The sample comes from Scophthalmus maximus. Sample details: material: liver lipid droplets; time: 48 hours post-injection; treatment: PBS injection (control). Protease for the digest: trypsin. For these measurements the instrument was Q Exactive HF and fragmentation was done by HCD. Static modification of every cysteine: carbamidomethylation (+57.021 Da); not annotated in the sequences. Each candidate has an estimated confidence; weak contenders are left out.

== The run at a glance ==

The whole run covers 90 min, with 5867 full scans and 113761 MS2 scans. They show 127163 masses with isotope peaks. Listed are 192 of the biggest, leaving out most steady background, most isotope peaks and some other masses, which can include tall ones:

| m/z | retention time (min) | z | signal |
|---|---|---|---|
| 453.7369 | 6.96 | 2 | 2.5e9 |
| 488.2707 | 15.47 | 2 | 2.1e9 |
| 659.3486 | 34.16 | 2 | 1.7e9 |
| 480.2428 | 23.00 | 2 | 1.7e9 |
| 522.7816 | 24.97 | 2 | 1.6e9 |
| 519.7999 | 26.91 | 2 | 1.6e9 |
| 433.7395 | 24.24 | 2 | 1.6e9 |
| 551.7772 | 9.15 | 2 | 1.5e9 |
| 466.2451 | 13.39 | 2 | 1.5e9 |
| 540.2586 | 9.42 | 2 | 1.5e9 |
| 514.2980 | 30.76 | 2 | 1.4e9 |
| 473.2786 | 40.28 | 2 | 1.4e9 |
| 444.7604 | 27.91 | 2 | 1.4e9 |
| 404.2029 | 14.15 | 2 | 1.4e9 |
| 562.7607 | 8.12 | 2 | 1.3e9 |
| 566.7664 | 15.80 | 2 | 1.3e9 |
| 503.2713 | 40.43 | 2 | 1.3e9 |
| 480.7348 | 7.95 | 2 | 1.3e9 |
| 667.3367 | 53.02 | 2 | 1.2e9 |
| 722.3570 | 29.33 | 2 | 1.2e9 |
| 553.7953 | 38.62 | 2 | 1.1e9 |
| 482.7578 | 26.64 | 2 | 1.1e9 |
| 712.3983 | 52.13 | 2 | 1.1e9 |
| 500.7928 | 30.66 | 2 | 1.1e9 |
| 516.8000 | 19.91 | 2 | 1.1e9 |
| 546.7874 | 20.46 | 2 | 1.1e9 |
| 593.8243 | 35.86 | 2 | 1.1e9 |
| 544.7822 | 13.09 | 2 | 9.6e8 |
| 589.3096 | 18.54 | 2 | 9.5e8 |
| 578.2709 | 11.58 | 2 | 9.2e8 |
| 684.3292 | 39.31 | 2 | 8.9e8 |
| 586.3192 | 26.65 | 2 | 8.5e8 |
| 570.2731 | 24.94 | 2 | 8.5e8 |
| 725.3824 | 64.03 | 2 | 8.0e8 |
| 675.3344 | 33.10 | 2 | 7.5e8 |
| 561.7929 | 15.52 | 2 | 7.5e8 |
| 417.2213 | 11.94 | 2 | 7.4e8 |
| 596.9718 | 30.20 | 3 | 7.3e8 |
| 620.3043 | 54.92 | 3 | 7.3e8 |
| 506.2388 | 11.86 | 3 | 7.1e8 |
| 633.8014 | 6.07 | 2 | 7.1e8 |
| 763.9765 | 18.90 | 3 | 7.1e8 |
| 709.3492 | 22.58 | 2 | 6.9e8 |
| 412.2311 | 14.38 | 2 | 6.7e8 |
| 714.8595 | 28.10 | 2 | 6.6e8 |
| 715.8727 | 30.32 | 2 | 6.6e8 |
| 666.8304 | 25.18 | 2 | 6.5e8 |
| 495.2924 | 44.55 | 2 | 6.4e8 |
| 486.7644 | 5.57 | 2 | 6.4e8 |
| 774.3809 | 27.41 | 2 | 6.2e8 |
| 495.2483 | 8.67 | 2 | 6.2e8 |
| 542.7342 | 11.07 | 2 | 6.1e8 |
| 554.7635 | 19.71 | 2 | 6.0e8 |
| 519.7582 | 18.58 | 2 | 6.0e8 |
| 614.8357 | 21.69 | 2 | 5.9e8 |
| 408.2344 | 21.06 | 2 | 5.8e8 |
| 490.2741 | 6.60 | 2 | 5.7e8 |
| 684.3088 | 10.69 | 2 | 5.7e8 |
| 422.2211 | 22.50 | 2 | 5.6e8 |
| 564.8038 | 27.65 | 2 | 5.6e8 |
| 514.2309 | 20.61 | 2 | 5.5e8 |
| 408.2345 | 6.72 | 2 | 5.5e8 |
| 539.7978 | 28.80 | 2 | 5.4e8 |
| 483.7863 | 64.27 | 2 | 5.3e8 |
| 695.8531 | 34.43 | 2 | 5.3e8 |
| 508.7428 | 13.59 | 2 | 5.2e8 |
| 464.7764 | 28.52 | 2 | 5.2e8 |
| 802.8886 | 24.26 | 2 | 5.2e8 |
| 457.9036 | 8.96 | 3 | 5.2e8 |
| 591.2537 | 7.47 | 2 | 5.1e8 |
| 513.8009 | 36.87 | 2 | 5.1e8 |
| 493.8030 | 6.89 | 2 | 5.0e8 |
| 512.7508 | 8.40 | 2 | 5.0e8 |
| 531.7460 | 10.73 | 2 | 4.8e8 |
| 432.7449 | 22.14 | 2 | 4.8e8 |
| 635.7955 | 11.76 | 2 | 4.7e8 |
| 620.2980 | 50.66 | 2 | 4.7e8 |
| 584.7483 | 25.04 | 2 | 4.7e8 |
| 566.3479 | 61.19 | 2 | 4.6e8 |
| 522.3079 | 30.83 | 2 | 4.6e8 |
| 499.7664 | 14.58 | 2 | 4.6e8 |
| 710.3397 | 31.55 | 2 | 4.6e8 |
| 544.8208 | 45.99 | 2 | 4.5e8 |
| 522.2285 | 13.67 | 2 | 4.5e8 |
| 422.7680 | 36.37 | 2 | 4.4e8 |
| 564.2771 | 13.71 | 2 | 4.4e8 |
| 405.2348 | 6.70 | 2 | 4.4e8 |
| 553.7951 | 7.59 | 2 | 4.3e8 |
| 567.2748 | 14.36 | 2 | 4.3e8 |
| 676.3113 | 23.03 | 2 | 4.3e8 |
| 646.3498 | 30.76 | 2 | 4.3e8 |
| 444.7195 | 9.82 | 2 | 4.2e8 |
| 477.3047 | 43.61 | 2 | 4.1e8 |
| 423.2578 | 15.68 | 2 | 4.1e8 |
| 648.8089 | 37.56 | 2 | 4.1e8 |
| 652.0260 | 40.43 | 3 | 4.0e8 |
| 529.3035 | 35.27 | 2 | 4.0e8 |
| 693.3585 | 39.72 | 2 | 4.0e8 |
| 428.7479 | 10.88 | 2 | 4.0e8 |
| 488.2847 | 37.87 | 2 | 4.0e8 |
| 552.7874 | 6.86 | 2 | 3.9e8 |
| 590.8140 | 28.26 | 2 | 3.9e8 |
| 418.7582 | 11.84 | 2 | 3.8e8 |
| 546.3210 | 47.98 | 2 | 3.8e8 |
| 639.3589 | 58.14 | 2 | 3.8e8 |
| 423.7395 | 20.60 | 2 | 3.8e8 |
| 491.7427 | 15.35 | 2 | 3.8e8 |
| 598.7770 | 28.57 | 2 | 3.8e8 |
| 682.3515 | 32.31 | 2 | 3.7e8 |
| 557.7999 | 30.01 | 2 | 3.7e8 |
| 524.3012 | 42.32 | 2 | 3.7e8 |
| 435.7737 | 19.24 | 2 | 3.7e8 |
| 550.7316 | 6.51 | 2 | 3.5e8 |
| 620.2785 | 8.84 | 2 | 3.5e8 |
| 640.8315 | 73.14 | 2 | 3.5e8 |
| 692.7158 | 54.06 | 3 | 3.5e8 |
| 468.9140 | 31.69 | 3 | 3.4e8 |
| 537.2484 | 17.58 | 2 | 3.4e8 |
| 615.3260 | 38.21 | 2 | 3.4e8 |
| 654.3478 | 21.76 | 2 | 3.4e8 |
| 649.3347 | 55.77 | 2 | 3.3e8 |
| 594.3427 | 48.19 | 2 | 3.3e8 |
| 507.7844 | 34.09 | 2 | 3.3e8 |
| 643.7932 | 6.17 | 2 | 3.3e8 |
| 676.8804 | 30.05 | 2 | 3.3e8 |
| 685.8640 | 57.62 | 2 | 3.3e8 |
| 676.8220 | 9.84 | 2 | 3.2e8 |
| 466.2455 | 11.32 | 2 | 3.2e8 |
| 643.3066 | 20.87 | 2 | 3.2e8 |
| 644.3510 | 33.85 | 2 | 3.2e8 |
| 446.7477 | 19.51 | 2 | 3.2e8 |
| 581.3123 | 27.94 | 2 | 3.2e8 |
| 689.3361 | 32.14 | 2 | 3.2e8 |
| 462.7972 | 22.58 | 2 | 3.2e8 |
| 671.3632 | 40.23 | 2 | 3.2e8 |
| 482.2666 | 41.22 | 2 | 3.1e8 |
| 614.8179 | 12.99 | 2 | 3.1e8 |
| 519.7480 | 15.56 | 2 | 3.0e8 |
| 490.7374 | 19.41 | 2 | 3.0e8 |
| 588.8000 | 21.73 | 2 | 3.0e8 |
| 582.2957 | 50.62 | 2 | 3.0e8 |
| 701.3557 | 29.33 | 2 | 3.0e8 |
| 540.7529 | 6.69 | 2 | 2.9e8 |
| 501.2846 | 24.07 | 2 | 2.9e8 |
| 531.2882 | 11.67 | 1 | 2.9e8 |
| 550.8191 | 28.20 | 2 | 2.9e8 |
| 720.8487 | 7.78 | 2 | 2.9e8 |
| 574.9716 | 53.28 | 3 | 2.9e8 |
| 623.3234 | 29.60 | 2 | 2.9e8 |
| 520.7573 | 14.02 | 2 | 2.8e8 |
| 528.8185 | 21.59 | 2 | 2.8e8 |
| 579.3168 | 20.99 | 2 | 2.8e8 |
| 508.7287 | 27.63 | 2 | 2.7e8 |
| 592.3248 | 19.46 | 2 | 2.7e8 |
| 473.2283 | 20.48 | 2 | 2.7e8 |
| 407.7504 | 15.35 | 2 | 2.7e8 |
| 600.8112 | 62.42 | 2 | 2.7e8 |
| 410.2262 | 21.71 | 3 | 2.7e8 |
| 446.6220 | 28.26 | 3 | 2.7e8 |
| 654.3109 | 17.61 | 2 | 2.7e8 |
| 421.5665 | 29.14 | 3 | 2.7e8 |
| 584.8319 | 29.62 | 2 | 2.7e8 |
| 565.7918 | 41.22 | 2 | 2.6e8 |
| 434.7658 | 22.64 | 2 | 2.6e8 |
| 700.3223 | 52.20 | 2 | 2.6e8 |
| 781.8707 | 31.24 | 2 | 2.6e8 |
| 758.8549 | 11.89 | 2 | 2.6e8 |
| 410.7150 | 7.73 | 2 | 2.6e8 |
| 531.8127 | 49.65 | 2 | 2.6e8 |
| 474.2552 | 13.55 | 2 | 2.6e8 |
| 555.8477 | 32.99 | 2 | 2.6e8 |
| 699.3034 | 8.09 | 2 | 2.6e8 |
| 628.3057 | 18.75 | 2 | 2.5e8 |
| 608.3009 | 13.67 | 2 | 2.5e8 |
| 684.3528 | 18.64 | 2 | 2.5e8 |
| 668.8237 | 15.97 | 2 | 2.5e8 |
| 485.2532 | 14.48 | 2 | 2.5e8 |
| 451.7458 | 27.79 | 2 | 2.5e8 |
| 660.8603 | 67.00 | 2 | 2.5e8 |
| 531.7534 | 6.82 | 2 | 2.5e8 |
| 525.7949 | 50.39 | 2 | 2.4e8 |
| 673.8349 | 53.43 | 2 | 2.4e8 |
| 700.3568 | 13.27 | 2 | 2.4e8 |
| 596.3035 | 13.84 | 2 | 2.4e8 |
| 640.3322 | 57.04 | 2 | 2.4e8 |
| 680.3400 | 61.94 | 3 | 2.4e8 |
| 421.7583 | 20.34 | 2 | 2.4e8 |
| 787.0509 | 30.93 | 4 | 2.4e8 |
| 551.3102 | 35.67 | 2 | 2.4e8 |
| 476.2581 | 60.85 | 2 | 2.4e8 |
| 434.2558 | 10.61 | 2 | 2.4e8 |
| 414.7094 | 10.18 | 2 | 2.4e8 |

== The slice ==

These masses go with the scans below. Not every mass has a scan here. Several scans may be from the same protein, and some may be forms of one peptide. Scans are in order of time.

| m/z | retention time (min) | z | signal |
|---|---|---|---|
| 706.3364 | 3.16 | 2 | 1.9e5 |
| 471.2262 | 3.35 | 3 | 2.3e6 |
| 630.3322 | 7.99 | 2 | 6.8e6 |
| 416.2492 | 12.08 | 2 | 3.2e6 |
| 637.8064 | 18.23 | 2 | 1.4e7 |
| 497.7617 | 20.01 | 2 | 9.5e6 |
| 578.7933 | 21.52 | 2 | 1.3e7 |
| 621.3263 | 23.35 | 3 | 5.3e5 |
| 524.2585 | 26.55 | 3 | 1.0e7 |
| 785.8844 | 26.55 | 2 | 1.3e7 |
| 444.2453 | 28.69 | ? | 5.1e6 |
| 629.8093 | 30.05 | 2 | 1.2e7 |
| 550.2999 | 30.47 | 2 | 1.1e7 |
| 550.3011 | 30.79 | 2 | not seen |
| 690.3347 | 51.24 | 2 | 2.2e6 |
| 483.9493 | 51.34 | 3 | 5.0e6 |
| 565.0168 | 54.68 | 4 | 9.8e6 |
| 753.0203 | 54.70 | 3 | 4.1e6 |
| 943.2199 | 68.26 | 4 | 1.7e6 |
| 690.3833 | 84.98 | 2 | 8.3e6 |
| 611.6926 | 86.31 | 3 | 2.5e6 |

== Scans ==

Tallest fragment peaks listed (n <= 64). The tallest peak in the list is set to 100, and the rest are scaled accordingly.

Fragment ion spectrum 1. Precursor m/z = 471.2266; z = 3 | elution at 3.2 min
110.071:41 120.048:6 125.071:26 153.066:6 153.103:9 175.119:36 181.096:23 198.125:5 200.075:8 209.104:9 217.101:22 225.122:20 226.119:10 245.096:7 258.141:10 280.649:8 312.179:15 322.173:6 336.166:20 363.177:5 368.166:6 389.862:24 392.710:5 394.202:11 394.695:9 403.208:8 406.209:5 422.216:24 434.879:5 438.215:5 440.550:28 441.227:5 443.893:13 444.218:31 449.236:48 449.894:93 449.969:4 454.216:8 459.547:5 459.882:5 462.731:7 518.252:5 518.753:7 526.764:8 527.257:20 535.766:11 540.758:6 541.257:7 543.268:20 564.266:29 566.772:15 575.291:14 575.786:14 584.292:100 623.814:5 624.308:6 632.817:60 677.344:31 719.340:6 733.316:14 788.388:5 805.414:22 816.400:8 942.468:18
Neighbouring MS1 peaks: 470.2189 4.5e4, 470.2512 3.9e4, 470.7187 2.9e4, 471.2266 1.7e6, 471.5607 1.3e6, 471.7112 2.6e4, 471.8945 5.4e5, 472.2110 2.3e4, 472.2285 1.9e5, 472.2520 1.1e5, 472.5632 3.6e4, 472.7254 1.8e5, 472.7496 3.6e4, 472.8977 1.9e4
Peak identities: 110.071 [imm H], 120.048 [a1], 175.119 [y1], 181.096 [b2-CH4SO], 198.125 [int PQ-CO], 217.101 [a2], 225.122 [y3^2], 226.119 [int PQ], 245.096 [b2], 312.179 [y2], 363.177 [int PQH], 368.166 [b6^2], 389.862 [y9^3], 394.202 [y6-H2O^2], 394.695 [y6-NH3^2], 403.208 [y6^2], 406.209 [b4-CH4SO], 422.216 [y10^3], 449.236 [y3], 449.894 [parent-CH4SO^3], 462.731 [y7-H2O^2], 526.764 [y8-H2O^2], 527.257 [y8-NH3^2], 535.766 [y8^2], 543.268 [b5-CH4SO], 564.266 [y4], 575.291 [y9-H2O^2], 575.786 [y9-NH3^2], 584.292 [y9^2], 623.814 [y10-H2O^2], 624.308 [y10-NH3^2], 632.817 [y10^2], 677.344 [y5], 788.388 [y6-NH3], 805.414 [y6], 942.468 [y7]
Top hit: M(ox)PPQHQLDHHR, 0.99

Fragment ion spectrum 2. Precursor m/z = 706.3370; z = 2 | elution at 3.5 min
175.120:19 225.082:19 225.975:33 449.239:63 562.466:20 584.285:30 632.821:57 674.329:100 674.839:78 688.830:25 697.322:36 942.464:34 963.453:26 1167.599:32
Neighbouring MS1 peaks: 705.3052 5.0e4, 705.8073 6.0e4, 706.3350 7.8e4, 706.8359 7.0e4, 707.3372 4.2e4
Same neutral mass as scan 1, in a different charge state and at about the same time. The peaks in common include scan 1's y1, y3, y7, y9^2 and y10^2.
Peak identities: 175.120 [y1], 449.239 [y3], 584.285 [y9^2], 632.821 [y10^2], 697.322 [parent-H2O^2], 942.464 [y7], 963.453 [b8], 1167.599 [y9]
Top hit: M(ox)PPQHQLDHHR, 0.99

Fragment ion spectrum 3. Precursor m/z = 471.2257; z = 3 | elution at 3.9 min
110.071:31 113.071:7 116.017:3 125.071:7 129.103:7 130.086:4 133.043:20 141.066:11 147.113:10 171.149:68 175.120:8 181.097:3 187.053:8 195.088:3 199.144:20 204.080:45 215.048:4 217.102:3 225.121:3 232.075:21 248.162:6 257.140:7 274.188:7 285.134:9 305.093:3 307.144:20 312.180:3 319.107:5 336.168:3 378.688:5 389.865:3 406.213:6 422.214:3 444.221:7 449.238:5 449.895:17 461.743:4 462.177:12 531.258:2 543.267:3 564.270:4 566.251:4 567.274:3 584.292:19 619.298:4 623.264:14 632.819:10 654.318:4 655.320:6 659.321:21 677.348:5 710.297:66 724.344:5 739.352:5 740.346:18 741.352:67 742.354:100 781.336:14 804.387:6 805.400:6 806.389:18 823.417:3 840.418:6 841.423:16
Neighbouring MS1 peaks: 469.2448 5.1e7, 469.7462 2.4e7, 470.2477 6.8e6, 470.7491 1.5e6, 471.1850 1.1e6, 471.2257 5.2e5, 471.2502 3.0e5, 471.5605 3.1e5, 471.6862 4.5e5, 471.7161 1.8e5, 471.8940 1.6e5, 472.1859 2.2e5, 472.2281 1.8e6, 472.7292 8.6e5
Same precursor as scan 1. The peaks in common include scan 1's y3^2, y4, y5, y6, y9^2, y9^3, y10^2 and y10^3.
Peak identities: 110.071 [imm H], 175.120 [y1], 181.097 [b2-CH4SO], 217.102 [a2], 225.121 [y3^2], 312.180 [y2], 389.865 [y9^3], 422.214 [y10^3], 449.238 [y3], 449.895 [parent-CH4SO^3], 543.267 [b5-CH4SO], 564.270 [y4], 584.292 [y9^2], 632.819 [y10^2], 677.348 [y5], 805.400 [y6]
Top hit: M(ox)PPQHQLDHHR, 0.90
Apparently also in the isolation window: CASGCVCK, charge 2, m/z 471.18; its peaks: 147.113 [y1], 232.075 [b2], 307.144 [y2], 319.107 [b3], 406.213 [y3], 623.264 [y5], 710.297 [y6], 781.336 [y7]

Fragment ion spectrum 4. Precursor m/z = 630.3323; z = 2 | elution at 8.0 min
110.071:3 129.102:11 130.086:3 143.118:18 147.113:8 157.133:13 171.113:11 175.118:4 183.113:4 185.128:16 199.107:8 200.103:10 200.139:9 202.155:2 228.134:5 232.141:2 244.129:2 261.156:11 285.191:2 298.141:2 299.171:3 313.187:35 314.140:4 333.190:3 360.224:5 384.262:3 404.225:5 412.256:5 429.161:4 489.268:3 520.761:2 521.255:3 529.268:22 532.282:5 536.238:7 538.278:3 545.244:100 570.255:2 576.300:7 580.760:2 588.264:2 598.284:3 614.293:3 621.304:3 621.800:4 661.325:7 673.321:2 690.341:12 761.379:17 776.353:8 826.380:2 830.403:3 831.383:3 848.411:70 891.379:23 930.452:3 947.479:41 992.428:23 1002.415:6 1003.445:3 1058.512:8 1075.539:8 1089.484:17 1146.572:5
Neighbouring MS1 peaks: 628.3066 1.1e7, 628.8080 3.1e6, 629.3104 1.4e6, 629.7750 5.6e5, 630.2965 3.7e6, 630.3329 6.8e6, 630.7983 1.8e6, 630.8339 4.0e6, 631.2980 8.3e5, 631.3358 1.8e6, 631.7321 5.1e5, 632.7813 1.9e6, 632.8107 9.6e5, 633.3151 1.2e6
Peak identities: 129.102 [y1-H2O], 130.086 [y1-NH3], 147.113 [y1], 157.133 [a2], 185.128 [b2], 200.103 [int AQ], 200.139 [int QV-CO], 228.134 [int QV], 244.129 [y2-NH3], 261.156 [y2], 285.191 [a3], 299.171 [int AQV], 313.187 [b3], 360.224 [y3], 384.262 [a4], 412.256 [b4], 489.268 [y4], 529.268 [y10-H2O^2], 538.278 [y10^2], 576.300 [y5], 673.321 [y6-NH3], 690.341 [y6], 761.379 [y7], 830.403 [y8-H2O], 831.383 [y8-NH3], 848.411 [y8], 930.452 [y9-NH3], 947.479 [y9], 1058.512 [y10-NH3], 1075.539 [y10], 1146.572 [y11]
Top hit: LAQVSANSEVNK, 0.99

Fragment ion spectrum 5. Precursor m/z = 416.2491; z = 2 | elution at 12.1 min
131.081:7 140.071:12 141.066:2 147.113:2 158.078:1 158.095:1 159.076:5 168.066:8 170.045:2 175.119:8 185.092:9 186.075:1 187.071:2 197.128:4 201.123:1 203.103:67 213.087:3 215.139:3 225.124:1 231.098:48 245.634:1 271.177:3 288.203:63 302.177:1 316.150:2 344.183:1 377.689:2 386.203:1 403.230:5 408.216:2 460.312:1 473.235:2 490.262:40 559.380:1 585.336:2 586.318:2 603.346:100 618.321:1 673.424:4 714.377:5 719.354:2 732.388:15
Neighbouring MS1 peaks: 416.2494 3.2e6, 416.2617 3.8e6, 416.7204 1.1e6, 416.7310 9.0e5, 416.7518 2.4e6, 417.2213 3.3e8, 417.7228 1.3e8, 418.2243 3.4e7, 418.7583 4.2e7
Peak identities: 131.081 [a2], 141.066 [b2-H2O], 147.113 [y1], 159.076 [b2], 460.312 [y4], 473.235 [b5], 559.380 [y5], 586.318 [b6], 673.424 [y6]
Top hit: SANVTLVK, 0.90

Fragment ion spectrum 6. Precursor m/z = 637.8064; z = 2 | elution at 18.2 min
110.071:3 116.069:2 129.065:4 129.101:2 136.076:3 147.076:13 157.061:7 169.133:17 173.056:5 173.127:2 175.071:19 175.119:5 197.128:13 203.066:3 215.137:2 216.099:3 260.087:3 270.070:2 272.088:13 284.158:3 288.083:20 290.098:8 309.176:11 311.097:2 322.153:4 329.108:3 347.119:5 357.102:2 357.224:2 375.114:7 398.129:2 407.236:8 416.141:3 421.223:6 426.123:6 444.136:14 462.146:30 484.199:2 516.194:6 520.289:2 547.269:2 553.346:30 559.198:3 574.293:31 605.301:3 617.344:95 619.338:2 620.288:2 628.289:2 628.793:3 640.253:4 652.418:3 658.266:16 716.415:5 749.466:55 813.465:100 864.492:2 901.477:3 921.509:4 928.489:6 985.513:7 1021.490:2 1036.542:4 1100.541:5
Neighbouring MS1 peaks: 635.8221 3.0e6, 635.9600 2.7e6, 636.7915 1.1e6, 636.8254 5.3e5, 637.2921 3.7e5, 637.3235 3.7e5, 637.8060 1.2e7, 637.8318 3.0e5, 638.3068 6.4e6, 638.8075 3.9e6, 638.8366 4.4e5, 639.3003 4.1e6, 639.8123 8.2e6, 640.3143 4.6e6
Peak identities: 147.076 [a2], 157.061 [b2-H2O], 169.133 [int PV-CO], 173.056 [int DG], 175.071 [b2], 175.119 [y1], 197.128 [int PV], 203.066 [int SD], 260.087 [int SDG], 272.088 [b3-H2O], 288.083 [int DGD], 290.098 [b3], 322.153 [y2], 329.108 [b4-H2O], 347.119 [b4], 357.224 [y3-CH4SO], 375.114 [int SDGD], 407.236 [y7^2], 421.223 [y3], 444.136 [b5-H2O], 462.146 [b5], 520.289 [y4], 553.346 [y5-CH4SO], 559.198 [b6], 617.344 [y5], 640.253 [b7-H2O], 652.418 [y6-CH4SO], 658.266 [b7], 716.415 [y6], 749.466 [y7-CH4SO], 813.465 [y7], 864.492 [y8-CH4SO], 921.509 [y9-CH4SO], 928.489 [y8], 985.513 [y9], 1036.542 [y10-CH4SO], 1100.541 [y10]
Top hit: SSDGDPVPVVM(ox)R, 0.99

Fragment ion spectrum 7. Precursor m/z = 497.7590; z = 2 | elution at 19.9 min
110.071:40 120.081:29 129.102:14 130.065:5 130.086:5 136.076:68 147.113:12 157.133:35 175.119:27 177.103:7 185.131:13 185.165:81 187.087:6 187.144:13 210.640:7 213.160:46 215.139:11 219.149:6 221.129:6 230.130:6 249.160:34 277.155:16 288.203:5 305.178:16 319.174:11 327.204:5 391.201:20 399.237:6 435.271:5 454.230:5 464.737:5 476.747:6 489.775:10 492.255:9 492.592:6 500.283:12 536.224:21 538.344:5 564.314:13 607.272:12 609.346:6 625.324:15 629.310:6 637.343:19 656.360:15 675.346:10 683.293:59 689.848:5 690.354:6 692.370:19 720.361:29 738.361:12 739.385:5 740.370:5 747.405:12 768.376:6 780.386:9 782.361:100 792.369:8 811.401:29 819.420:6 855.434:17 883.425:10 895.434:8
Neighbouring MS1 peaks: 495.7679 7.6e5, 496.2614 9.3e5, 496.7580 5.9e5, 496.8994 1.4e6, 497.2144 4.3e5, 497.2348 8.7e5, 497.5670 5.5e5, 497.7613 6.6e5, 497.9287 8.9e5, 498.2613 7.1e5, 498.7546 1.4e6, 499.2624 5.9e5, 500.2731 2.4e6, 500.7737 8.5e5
Peak identities: 120.081 [imm F], 175.119 [y1], 185.165 [a2], 213.160 [b2], 536.224 [y4], 683.293 [y5], 782.361 [y6]
Top hit: VIVFNSCR, 0.99
Apparently also in the isolation window: RLETHYQEFLR, charge 3, m/z 497.93; its peaks: 288.203 [y2], 399.237 [b3], 435.271 [y3], 500.283 [b4], 564.314 [y4], 637.343 [b5], 692.370 [y5], 855.434 [y6]

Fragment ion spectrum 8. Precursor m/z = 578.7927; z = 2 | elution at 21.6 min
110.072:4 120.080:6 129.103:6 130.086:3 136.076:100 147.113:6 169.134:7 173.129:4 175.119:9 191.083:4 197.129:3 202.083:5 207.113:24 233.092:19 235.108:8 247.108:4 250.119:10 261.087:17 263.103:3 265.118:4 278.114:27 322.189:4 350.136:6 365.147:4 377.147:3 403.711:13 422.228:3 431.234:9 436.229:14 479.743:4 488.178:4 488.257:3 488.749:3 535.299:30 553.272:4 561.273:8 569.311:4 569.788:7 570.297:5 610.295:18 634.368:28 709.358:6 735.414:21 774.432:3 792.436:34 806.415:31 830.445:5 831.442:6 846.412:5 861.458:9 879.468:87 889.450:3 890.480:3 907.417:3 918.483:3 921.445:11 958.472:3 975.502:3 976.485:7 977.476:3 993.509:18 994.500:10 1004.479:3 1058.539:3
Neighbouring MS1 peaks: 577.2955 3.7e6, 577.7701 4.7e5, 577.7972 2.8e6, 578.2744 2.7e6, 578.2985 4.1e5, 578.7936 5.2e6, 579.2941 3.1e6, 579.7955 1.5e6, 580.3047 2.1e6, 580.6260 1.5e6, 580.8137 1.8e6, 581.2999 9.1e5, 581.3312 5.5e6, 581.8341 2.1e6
Peak identities: 120.080 [imm F], 136.076 [imm Y], 175.119 [y1], 202.083 [int NS], 250.119 [a2], 261.087 [b2-NH3], 278.114 [b2], 322.189 [y2], 365.147 [b3], 431.234 [y8-H2O^2], 436.229 [y3], 488.257 [y9-H2O^2], 488.749 [y9-NH3^2], 535.299 [y4], 569.788 [parent-H2O^2], 634.368 [y5], 735.414 [y6], 774.432 [y7-H2O], 792.436 [y7], 861.458 [y8-H2O], 879.468 [y8], 975.502 [y9-H2O], 976.485 [y9-NH3], 993.509 [y9]
Top hit: YNSGTVVNFR, 0.99

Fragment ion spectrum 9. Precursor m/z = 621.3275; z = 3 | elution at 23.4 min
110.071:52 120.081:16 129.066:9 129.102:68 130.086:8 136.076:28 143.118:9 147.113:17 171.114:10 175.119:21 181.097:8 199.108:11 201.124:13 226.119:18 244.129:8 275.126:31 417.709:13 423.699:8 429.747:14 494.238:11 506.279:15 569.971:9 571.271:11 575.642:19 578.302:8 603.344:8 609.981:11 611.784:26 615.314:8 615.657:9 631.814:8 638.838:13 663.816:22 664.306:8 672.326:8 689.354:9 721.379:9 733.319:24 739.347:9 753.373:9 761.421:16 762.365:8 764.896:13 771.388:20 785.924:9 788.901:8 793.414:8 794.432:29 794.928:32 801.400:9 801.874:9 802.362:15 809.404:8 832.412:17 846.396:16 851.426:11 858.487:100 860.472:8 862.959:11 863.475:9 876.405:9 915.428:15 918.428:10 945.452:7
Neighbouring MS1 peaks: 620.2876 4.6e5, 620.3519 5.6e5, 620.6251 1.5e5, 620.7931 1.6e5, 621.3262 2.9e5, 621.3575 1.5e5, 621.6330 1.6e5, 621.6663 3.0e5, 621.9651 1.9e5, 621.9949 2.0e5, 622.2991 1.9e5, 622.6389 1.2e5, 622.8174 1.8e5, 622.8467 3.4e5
Peak identities: 110.071 [imm H], 175.119 [y1], 275.126 [b2], 429.747 [y7^2], 494.238 [b9-NH3^2], 575.642 [y15^3], 615.657 [parent-NH3^3], 762.365 [b7], 785.924 [y14-NH3^2], 794.432 [y14^2], 794.928 [y14^2 iso1], 858.487 [y7], 862.959 [y15^2], 876.405 [b8]
Top hit: HHGLTSENKPSLSWLR, 0.90

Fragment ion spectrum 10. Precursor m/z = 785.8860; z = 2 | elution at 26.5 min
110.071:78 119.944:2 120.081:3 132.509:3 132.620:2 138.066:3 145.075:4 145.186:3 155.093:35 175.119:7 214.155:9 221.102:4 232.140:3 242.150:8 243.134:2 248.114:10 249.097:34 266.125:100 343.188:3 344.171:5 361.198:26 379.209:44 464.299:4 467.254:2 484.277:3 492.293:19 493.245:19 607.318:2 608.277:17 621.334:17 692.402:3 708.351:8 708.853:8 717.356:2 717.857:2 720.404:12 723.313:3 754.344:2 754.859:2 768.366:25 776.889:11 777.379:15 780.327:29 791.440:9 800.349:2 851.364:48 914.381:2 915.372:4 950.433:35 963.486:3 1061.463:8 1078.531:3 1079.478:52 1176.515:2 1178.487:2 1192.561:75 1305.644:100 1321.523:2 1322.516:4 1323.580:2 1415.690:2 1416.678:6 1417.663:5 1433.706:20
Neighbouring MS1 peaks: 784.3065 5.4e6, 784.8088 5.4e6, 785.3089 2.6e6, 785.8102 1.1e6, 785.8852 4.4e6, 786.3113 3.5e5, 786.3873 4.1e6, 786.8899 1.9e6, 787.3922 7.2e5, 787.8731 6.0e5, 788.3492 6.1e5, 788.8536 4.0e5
Peak identities: 110.071 [imm H], 120.081 [imm F], 175.119 [y1], 214.155 [int QI-CO], 232.140 [y2], 242.150 [int QI], 243.134 [int IE], 248.114 [b2-H2O], 249.097 [b2-NH3], 266.125 [b2], 361.198 [b3-H2O], 379.209 [b3], 464.299 [a4], 484.277 [int QIIE], 492.293 [b4], 608.277 [y5], 621.334 [b5], 708.351 [y13-H2O^2], 708.853 [y13-H2O^2 iso1], 717.356 [y13^2], 717.857 [y13^2 iso1], 720.404 [b6], 723.313 [y6], 780.327 [y7], 791.440 [b7], 851.364 [y8], 950.433 [y9], 963.486 [b9], 1061.463 [y10-H2O], 1079.478 [y10], 1192.561 [b11], 1305.644 [y12], 1415.690 [y13-H2O], 1416.678 [y13-NH3], 1433.706 [y13]
Top hit: HQIIEVAGDDNFGR, 0.99

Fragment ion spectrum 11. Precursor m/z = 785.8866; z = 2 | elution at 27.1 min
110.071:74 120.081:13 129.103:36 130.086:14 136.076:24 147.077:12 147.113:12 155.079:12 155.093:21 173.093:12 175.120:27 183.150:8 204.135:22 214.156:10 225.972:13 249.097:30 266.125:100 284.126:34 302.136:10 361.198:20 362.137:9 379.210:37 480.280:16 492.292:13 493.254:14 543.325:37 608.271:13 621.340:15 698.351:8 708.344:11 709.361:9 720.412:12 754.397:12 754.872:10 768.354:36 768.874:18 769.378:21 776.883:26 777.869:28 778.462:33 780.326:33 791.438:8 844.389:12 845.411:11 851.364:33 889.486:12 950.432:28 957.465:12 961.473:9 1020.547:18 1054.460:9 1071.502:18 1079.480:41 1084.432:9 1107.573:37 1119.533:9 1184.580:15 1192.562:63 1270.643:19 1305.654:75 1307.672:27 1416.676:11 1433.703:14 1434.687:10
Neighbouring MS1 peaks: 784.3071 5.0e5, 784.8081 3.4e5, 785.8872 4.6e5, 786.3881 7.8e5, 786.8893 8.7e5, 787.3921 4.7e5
Same precursor as scan 10. Recurring here: that scan's y1, y5, y7, y8, y9, y10, y12 and y13.
Peak identities: 110.071 [imm H], 120.081 [imm F], 175.120 [y1], 249.097 [b2-NH3], 266.125 [b2], 361.198 [b3-H2O], 379.210 [b3], 492.292 [b4], 493.254 [y4], 608.271 [y5], 621.340 [b5], 708.344 [y13-H2O^2], 720.412 [b6], 776.883 [parent-H2O^2], 780.326 [y7], 791.438 [b7], 851.364 [y8], 950.432 [y9], 1079.480 [y10], 1192.562 [b11], 1305.654 [y12], 1416.676 [y13-NH3], 1433.703 [y13]
Top hit: HQIIEVAGDDNFGR, 0.99

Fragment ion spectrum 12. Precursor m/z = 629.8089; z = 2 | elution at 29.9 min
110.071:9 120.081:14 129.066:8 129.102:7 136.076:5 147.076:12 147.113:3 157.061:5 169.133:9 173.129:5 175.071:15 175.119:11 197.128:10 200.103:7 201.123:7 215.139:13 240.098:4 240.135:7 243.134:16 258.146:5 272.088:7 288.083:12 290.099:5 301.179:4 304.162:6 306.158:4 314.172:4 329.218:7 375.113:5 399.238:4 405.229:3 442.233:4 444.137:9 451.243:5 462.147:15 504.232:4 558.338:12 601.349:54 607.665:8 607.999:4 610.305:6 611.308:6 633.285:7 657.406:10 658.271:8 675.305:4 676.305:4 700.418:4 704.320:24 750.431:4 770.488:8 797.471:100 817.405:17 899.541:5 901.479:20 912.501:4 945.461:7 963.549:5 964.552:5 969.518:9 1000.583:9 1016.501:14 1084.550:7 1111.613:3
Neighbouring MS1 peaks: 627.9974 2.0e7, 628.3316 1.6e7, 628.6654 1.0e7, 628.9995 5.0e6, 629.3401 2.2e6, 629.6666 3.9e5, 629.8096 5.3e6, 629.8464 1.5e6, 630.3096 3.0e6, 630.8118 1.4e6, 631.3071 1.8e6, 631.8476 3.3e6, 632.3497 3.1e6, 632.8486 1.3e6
Compared with scan 6, this peptide measures about 16.00 Da lighter. Recurring here: that scan's b2, b3, b5, b7 and y1. Moved by the same mass: that scan's y2 to 306.158, y3 to 405.229, y5 to 601.349, y6 to 700.418, y7 to 797.471.
Peak identities: 147.076 [a2], 157.061 [b2-H2O], 169.133 [int PV-CO], 175.071 [b2], 175.119 [y1], 197.128 [int PV], 272.088 [b3-H2O], 288.083 [int DGD], 290.099 [b3], 306.158 [y2], 375.113 [int SDGD], 399.238 [y7^2], 405.229 [y3], 444.137 [b5-H2O], 462.147 [b5], 601.349 [y5], 658.271 [b7], 700.418 [y6], 797.471 [y7], 912.501 [y8], 969.518 [y9], 1084.550 [y10]
Top hit: SSDGDPVPVVMR, 0.99
Apparently also in the isolation window: EQTELVAQALR, charge 2, m/z 629.34; its peaks: 558.338 [y5], 657.406 [y6], 770.488 [y7], 1000.583 [y9]

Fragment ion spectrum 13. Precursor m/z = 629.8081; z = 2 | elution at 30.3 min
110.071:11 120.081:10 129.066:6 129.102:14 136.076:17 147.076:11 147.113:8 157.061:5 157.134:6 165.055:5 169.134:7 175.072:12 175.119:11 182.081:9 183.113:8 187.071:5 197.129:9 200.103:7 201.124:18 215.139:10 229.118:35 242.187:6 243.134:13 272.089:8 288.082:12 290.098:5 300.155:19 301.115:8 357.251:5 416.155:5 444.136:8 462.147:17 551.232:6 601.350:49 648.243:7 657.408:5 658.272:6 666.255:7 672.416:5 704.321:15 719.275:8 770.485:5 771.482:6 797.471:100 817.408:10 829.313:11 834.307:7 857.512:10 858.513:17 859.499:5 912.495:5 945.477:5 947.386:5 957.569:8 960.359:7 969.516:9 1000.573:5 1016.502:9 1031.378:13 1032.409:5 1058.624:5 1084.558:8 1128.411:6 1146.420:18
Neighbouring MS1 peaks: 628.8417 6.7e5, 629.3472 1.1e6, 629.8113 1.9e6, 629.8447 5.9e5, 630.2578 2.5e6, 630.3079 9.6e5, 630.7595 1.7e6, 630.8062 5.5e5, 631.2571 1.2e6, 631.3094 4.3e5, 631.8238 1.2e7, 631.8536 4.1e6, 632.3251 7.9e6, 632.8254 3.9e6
The same precursor as scan 12 and at about the same time. The peaks in common include that scan's b3, b5, b7, y1, y5, y7, y8 and y9.
Peak identities: 147.076 [a2], 157.061 [b2-H2O], 175.072 [b2], 175.119 [y1], 272.089 [b3-H2O], 288.082 [int DGD], 290.098 [b3], 444.136 [b5-H2O], 462.147 [b5], 601.350 [y5], 658.272 [b7], 797.471 [y7], 912.495 [y8], 969.516 [y9]
Top hit: SSDGDPVPVVMR, 0.99

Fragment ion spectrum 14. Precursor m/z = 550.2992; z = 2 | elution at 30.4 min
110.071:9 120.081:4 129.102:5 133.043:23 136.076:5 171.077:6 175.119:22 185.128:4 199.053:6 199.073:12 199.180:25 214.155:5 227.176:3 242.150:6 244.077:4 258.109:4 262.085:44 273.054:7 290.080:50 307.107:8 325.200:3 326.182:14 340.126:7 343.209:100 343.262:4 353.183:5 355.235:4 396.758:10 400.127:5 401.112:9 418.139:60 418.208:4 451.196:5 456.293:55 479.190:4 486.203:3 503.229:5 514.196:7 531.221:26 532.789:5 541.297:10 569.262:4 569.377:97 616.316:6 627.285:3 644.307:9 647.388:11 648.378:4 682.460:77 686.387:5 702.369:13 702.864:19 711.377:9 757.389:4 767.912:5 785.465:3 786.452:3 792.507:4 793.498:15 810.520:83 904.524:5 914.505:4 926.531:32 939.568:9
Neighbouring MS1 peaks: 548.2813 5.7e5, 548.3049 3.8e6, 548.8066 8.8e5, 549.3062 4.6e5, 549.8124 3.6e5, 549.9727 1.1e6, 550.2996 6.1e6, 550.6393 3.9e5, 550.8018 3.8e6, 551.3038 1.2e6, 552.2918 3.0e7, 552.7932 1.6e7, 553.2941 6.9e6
Peak identities: 133.043 [a1], 175.119 [y1], 199.180 [int LL-CO], 214.155 [int QL-CO], 227.176 [int LL], 242.150 [int QL], 258.109 [int EQ], 262.085 [a2], 290.080 [b2], 325.200 [y3-H2O], 326.182 [y3-NH3], 343.209 [y3], 355.235 [int QLL], 400.127 [b3-H2O], 401.112 [b3-NH3], 418.139 [b3], 456.293 [y4], 503.229 [a4], 514.196 [b4-NH3], 531.221 [b4], 541.297 [parent-H2O^2], 569.377 [y5], 616.316 [a5], 627.285 [b5-NH3], 644.307 [b5], 682.460 [y6], 757.389 [b6], 793.498 [y7-NH3], 810.520 [y7], 939.568 [y8]
Top hit: CEQLLIPAR, 0.99

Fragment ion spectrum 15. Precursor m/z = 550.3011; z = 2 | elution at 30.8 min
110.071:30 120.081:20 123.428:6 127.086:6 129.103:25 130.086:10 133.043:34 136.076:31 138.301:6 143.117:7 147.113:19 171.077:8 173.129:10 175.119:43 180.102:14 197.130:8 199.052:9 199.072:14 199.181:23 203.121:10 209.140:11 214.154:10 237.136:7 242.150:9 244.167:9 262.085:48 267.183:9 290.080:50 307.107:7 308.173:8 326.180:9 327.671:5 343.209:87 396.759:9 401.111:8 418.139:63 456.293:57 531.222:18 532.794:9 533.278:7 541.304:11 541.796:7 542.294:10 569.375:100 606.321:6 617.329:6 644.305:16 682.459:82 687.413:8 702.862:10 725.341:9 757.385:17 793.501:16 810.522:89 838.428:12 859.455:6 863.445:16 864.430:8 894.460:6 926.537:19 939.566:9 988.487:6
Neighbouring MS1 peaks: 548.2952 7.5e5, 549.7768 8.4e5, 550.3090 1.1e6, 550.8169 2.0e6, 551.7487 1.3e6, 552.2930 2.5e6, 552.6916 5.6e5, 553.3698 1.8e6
The same precursor as scan 14 and at about the same time. Recurring here: scan 14's b6, y1, y3, y4, y5, y6, y7 and y8.
Peak identities: 133.043 [a1], 175.119 [y1], 214.154 [int QL-CO], 242.150 [int QL], 262.085 [a2], 290.080 [b2], 326.180 [y3-NH3], 343.209 [y3], 401.111 [b3-NH3], 418.139 [b3], 456.293 [y4], 531.222 [b4], 569.375 [y5], 644.305 [b5], 682.459 [y6], 757.385 [b6], 810.522 [y7], 939.566 [y8]
Top hit: CEQLLIPAR, 0.99

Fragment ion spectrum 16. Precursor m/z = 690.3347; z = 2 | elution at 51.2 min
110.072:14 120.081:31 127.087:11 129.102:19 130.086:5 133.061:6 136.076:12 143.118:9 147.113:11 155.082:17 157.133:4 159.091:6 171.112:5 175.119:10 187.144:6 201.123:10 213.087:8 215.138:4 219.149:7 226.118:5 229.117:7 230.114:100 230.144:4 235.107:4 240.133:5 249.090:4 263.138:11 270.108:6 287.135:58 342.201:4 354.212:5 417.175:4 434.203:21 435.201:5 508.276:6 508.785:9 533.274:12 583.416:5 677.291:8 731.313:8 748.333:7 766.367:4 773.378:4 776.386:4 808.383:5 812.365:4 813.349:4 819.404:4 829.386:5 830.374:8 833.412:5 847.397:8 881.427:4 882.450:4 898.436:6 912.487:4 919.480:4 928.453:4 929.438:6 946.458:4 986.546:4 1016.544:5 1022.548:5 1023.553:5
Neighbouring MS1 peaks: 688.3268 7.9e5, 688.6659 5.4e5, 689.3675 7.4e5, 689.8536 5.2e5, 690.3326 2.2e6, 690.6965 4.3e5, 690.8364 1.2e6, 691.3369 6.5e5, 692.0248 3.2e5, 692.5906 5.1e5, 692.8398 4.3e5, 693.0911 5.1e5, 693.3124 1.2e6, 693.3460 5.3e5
Peak identities: 120.081 [imm F], 127.087 [int GP-CO], 133.061 [y1], 143.118 [int AV-CO], 155.082 [int GP], 171.112 [int AV], 213.087 [y2-NH3], 230.114 [y2], 249.090 [b2], 270.108 [y3-NH3], 287.135 [y3], 417.175 [y4-NH3], 434.203 [y4], 533.274 [y5], 677.291 [b6], 748.333 [b7], 819.404 [a8], 829.386 [b8-H2O], 830.374 [b8-NH3], 847.397 [b8], 928.453 [b9-H2O], 929.438 [b9-NH3], 946.458 [b9]
Top hit: M(ox)TNSNLAVVFGPN, 0.99

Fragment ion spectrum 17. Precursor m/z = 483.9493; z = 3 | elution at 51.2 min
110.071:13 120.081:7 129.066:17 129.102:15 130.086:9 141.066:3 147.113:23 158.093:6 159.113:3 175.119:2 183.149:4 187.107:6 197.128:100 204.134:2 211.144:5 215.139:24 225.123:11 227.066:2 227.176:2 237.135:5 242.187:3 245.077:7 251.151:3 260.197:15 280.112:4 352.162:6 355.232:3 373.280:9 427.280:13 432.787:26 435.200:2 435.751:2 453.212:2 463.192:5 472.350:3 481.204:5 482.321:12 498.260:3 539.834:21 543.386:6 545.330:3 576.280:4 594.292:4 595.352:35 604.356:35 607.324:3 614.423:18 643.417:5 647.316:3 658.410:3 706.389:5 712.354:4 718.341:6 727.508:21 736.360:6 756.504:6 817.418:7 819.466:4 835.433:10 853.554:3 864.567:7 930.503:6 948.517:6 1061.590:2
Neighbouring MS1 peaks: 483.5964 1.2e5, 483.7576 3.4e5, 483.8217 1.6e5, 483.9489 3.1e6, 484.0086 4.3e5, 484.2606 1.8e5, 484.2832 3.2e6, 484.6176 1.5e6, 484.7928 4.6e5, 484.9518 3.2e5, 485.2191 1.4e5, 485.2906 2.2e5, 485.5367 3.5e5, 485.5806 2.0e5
Peak identities: 110.071 [imm H], 129.102 [y1-H2O], 130.086 [y1-NH3], 147.113 [y1], 215.139 [a2], 225.123 [b2-H2O], 227.066 [int ED-H2O], 227.176 [int IL], 237.135 [int VH], 242.187 [y2-H2O], 245.077 [int ED], 251.151 [int HL], 260.197 [y2], 352.162 [int DVH], 355.232 [int LAAV], 373.280 [y3], 432.787 [y8^2], 472.350 [y4], 481.204 [int EDVH], 482.321 [y9^2], 539.834 [y10^2], 543.386 [y5], 595.352 [y11-H2O^2], 604.356 [y11^2], 614.423 [y6], 727.508 [y7], 864.567 [y8]
Top hit: EIEDVHLAAVILK, 0.99

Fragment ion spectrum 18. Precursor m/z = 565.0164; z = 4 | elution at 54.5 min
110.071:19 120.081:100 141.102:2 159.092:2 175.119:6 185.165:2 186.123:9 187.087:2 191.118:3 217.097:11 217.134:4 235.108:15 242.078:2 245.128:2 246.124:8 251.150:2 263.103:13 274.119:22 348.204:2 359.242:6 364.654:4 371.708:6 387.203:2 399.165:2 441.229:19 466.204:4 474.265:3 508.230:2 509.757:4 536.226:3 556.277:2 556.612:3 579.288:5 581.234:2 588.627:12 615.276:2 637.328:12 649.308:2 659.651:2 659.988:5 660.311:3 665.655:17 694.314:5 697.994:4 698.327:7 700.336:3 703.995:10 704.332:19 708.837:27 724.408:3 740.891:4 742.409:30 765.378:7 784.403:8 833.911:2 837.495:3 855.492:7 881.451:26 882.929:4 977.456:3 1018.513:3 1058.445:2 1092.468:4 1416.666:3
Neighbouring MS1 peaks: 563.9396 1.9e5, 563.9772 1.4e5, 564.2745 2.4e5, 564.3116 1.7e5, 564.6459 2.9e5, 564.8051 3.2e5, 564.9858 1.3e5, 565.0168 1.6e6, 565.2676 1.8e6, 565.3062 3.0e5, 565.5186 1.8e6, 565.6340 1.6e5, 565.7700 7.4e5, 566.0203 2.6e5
Peak identities: 110.071 [imm H], 120.081 [imm F], 159.092 [imm W], 175.119 [y1], 217.134 [int PF-CO], 235.108 [a2], 245.128 [int PF], 251.150 [int HL], 263.103 [b2], 348.204 [int PHL], 359.242 [y3], 364.654 [b7^2], 399.165 [int PWD], 441.229 [y7^2], 474.265 [y4], 509.757 [y8^2], 536.226 [int PWDH], 556.277 [y13^3], 556.612 [y13^3 iso1], 588.627 [y14^3], 637.328 [y5], 660.311 [y10^2], 665.655 [y17^3], 703.995 [y18^3], 704.332 [y18^3 iso1], 708.837 [y11^2], 765.378 [y12^2], 784.403 [y6], 833.911 [y13^2], 881.451 [y7], 1018.513 [y8], 1416.666 [y11]
Top hit: FDSGSPHLPWDHPFYDIAR, 0.99

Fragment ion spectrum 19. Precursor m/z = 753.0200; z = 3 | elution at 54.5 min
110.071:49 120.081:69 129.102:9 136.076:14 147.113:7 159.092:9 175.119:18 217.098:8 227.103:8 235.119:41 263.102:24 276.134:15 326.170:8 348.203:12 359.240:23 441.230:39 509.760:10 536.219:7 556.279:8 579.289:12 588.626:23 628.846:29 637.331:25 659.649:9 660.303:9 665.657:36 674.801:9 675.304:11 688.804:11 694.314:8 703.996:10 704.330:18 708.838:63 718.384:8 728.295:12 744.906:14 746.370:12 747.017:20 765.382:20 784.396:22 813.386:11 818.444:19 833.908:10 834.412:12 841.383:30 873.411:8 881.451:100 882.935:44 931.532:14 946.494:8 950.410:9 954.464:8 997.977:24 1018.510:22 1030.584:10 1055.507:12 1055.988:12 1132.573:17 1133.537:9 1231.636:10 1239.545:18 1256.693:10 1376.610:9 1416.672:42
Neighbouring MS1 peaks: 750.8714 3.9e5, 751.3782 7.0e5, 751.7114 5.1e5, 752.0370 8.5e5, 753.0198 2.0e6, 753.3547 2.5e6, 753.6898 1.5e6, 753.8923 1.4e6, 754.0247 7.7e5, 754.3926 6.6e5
Same neutral mass as scan 18, in a different charge state and at about the same time. Recurring here: scan 18's y8, y8^2, y11, y11^2, y12^2, y13^2, y17^3 and y18^3.
Peak identities: 110.071 [imm H], 120.081 [imm F], 136.076 [imm Y], 159.092 [imm W], 175.119 [y1], 235.119 [int PH], 263.102 [b2], 348.203 [int PHL], 359.240 [y3], 441.230 [y7^2], 509.760 [y8^2], 637.331 [y5], 665.657 [y17^3], 688.804 [b12^2], 703.996 [y18^3], 704.330 [y18^3 iso1], 708.838 [y11^2], 728.295 [b7], 747.017 [parent-H2O^3], 765.382 [y12^2], 784.396 [y6], 813.386 [a8], 833.908 [y13^2], 834.412 [y13^2 iso1], 841.383 [b8], 881.451 [y7], 954.464 [y16^2], 997.977 [y17^2], 1018.510 [y8], 1133.537 [y9], 1239.545 [b11], 1376.610 [b12], 1416.672 [y11]
Top hit: FDSGSPHLPWDHPFYDIAR, 0.99

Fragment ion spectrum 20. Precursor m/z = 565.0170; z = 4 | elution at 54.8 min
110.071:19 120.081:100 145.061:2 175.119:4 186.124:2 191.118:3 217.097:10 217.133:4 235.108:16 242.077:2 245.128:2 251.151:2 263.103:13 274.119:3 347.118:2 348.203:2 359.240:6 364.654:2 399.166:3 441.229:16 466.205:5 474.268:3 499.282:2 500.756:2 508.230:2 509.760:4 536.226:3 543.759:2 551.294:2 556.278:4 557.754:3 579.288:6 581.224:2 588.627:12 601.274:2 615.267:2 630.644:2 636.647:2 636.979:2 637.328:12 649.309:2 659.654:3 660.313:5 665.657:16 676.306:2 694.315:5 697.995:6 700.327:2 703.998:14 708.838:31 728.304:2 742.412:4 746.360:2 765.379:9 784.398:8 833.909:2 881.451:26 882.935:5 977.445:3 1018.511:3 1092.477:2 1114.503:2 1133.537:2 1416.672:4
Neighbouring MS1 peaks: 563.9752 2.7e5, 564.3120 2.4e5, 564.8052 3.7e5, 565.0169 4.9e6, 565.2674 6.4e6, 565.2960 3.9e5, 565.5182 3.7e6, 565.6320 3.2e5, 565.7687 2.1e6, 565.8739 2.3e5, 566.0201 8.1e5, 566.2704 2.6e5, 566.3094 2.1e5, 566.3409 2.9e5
The same neutral mass as scan 19, at another charge and at about the same time. The peaks in common include scan 19's y8^2, y9, y11, y11^2, y12^2, y13^2, y17^3 and y18^3.
Peak identities: 110.071 [imm H], 120.081 [imm F], 145.061 [int SG], 175.119 [y1], 217.133 [int PF-CO], 235.108 [a2], 245.128 [int PF], 251.151 [int HL], 263.103 [b2], 347.118 [int DSGS], 348.203 [int PHL], 359.240 [y3], 364.654 [b7^2], 399.166 [int PWD], 441.229 [y7^2], 474.268 [y4], 500.756 [y8-H2O^2], 509.760 [y8^2], 536.226 [int PWDH], 556.278 [y13^3], 588.627 [y14^3], 636.647 [y16^3], 636.979 [y16^3 iso1], 637.328 [y5], 660.313 [y10^2], 665.657 [y17^3], 700.327 [y11-NH3^2], 703.998 [y18^3], 708.838 [y11^2], 728.304 [b7], 746.360 [int PHLPWD], 765.379 [y12^2], 784.398 [y6], 833.909 [y13^2], 881.451 [y7], 1018.511 [y8], 1133.537 [y9], 1416.672 [y11]
Top hit: FDSGSPHLPWDHPFYDIAR, 0.99

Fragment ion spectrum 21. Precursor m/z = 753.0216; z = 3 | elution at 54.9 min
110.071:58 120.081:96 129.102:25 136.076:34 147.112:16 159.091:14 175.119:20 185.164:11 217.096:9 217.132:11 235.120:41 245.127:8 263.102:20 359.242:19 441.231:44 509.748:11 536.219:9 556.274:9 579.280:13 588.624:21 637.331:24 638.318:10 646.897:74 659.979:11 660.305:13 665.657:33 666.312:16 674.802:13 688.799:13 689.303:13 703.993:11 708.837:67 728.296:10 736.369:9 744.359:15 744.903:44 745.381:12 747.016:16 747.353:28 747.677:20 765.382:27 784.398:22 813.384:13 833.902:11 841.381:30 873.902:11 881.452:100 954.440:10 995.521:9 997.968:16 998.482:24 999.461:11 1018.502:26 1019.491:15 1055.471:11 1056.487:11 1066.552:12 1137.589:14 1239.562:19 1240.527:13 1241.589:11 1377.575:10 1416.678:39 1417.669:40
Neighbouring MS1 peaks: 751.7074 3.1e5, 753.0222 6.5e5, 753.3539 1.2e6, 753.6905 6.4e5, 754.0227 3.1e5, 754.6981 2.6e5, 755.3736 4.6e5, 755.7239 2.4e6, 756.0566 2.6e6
The same neutral mass as scan 20, in a different charge state and at about the same time. The peaks in common include scan 20's y8, y10^2, y11, y11^2, y12^2, y13^2, y17^3 and y18^3.
Peak identities: 110.071 [imm H], 120.081 [imm F], 136.076 [imm Y], 159.091 [imm W], 175.119 [y1], 217.132 [int PF-CO], 235.120 [int PH], 245.127 [int PF], 263.102 [b2], 359.242 [y3], 441.231 [y7^2], 637.331 [y5], 660.305 [y10^2], 665.657 [y17^3], 688.799 [b12^2], 689.303 [b12^2 iso1], 703.993 [y18^3], 708.837 [y11^2], 728.296 [b7], 747.016 [parent-H2O^3], 747.353 [parent-NH3^3], 765.382 [y12^2], 784.398 [y6], 813.384 [a8], 833.902 [y13^2], 841.381 [b8], 881.452 [y7], 997.968 [y17^2], 1018.502 [y8], 1055.471 [y18^2], 1239.562 [b11], 1416.678 [y11], 1417.669 [y11 iso1]
Top hit: FDSGSPHLPWDHPFYDIAR, 0.99

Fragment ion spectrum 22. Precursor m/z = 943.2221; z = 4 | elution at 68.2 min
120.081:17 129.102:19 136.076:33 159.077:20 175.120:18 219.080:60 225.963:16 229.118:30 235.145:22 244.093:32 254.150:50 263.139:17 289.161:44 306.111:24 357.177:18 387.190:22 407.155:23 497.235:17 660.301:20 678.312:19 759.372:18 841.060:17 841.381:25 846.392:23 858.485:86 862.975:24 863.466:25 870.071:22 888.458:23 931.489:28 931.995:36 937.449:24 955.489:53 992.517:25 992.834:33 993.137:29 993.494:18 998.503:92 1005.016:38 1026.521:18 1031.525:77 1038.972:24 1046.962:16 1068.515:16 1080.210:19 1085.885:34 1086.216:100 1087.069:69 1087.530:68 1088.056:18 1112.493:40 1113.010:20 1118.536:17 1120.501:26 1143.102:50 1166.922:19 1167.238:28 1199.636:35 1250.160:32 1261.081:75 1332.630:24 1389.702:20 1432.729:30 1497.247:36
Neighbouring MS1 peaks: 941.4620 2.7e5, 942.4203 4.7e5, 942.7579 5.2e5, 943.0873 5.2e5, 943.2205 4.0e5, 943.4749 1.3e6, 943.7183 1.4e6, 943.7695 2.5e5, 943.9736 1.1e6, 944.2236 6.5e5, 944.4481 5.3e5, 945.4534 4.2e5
Peak identities: 120.081 [imm F], 136.076 [imm Y], 159.077 [b2], 175.120 [y1], 229.118 [int LD], 235.145 [int YV-CO], 244.093 [int DQ], 254.150 [b3-H2O], 263.139 [int YV], 357.177 [int LDQ], 387.190 [b4], 407.155 [int DQY], 497.235 [b5-H2O], 660.301 [b6-H2O], 678.312 [b6], 759.372 [b7-H2O], 858.485 [y7], 931.489 [y16^2], 931.995 [y16^2 iso1], 955.489 [y24^3], 998.503 [y25^3], 1005.016 [y17^2], 1031.525 [y26^3], 1085.885 [y27^3], 1086.216 [y27^3 iso1], 1143.102 [y19^2], 1166.922 [y29^3], 1199.636 [y20^2], 1250.160 [y21^2], 1432.729 [y24^2], 1497.247 [y25^2]
Top hit: GTLDQYVESDYTLIYFHHGLTSENKPSLSWLR, 0.90

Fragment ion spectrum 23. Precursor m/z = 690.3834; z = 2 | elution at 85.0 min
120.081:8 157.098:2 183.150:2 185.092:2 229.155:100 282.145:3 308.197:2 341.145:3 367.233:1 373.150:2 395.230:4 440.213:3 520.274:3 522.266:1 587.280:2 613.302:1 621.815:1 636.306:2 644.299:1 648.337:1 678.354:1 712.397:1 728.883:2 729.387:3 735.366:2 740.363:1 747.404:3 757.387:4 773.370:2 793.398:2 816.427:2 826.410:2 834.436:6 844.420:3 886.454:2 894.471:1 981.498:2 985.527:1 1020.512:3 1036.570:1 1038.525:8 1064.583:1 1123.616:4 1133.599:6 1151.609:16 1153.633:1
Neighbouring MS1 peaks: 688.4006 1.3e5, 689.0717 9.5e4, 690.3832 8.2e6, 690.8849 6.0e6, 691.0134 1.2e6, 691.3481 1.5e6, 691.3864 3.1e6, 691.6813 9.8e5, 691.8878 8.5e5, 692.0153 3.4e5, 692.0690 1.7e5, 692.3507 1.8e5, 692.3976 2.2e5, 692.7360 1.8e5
Peak identities: 120.081 [imm F], 157.098 [a2], 185.092 [b2], 229.155 [y2], 282.145 [b3], 308.197 [int PPL], 341.145 [int PDQ], 367.233 [a4], 395.230 [b4], 440.213 [int PDQV], 520.274 [int PPLPD], 587.280 [int PDQVF], 648.337 [int PPLPDQ], 735.366 [b7], 816.427 [b8-H2O], 834.436 [b8], 981.498 [b9], 985.527 [y9], 1020.512 [b10-H2O], 1038.525 [b10], 1123.616 [a11], 1133.599 [b11-H2O], 1151.609 [b11]
Top hit: SPPLPDQVFGLPL, 0.99

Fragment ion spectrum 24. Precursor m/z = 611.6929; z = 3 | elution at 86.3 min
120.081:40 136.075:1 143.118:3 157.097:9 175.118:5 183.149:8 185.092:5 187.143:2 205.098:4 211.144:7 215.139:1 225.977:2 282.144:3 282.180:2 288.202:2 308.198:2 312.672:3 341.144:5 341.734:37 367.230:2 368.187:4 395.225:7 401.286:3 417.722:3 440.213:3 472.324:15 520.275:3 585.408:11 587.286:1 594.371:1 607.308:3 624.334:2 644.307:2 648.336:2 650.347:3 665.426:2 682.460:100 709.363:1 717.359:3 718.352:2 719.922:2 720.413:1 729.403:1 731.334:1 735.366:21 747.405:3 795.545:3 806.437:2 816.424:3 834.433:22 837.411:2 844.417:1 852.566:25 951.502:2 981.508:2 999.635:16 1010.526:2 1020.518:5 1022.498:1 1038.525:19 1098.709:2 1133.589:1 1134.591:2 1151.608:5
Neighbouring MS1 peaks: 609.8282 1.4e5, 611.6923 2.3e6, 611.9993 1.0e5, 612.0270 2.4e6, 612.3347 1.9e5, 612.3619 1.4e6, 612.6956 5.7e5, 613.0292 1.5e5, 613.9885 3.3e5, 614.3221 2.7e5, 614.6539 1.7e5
Against scan 23, this peptide measures about 453.30 Da heavier. Shared peaks include scan 23's b2, b3, b4, b7, b8, b9, b10 and b11. Moved by the same mass: scan 23's y2 to 682.460 (y6 here).
Peak identities: 120.081 [imm F], 157.097 [a2], 175.118 [y1], 183.149 [int PL-CO], 185.092 [b2], 205.098 [int FG], 211.144 [int PL], 282.144 [b3], 282.180 [int PLA], 288.202 [y2], 308.198 [int PPL], 341.144 [int PDQ], 341.734 [y6^2], 395.225 [b4], 401.286 [y3], 440.213 [int PDQV], 472.324 [y4], 520.275 [int PPLPD], 585.408 [y5], 587.286 [int PDQVF], 607.308 [b6], 644.307 [int PDQVFG], 648.336 [int PPLPDQ], 650.347 [int PLPDQV], 682.460 [y6], 717.359 [b7-H2O], 719.922 [y13^2], 735.366 [b7], 795.545 [y7], 806.437 [a8], 816.424 [b8-H2O], 834.433 [b8], 852.566 [y8], 981.508 [b9], 999.635 [y9], 1010.526 [a10], 1020.518 [b10-H2O], 1038.525 [b10], 1098.709 [y10], 1133.589 [b11-H2O], 1134.591 [b11-NH3], 1151.608 [b11]
Top hit: SPPLPDQVFGLPLALLR, 0.99

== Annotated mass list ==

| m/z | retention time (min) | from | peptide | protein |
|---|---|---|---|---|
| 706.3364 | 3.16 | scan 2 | M(ox)PPQHQLDHHR | arhgap1 |
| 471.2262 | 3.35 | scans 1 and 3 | M(ox)PPQHQLDHHR | arhgap1 |
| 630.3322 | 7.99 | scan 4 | LAQVSANSEVNK | arhgap1 |
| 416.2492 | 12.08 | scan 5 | SANVTLVK | arhgap1 |
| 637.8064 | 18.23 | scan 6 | SSDGDPVPVVM(ox)R | arhgap1 |
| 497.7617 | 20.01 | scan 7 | VIVFNSCR | arhgap1 |
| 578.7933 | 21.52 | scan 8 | YNSGTVVNFR | arhgap1 |
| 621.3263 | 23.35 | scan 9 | HHGLTSENKPSLSWLR | arhgap1 |
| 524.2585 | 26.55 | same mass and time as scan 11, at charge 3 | HQIIEVAGDDNFGR | arhgap1 |
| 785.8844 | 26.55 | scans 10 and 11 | HQIIEVAGDDNFGR | arhgap1 |
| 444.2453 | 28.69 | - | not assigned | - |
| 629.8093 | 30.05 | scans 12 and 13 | SSDGDPVPVVMR | arhgap1 |
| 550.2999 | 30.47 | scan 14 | CEQLLIPAR | arhgap1 |
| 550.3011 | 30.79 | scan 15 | CEQLLIPAR | arhgap1 |
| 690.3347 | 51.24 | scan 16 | M(ox)TNSNLAVVFGPN | arhgap1 |
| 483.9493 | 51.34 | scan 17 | EIEDVHLAAVILK | arhgap1 |
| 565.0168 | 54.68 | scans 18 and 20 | FDSGSPHLPWDHPFYDIAR | arhgap1 |
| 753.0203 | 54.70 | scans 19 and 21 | FDSGSPHLPWDHPFYDIAR | arhgap1 |
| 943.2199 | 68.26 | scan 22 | GTLDQYVESDYTLIYFHHGLTSENKPSLSWLR | arhgap1 |
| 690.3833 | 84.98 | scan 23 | SPPLPDQVFGLPL | arhgap1 |
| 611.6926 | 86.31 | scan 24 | SPPLPDQVFGLPLALLR | arhgap1 |

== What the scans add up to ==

- Scans 1, 2, 3, 4, 5, 6, 7, 8, 9, 10, 11, 12, 13, 14, 15, 16, 17, 18, 19, 20, 21, 22, 23 and 24: 15 peptides of Putative rho GTPase-activating protein 1 (arhgap1, A0A2U9AW01). These scans cover residues 49-81, 83-101, 108-139, 199-207, 232-248, 251-262, 282-289, 295-317 and 373-397 of its 430 residues.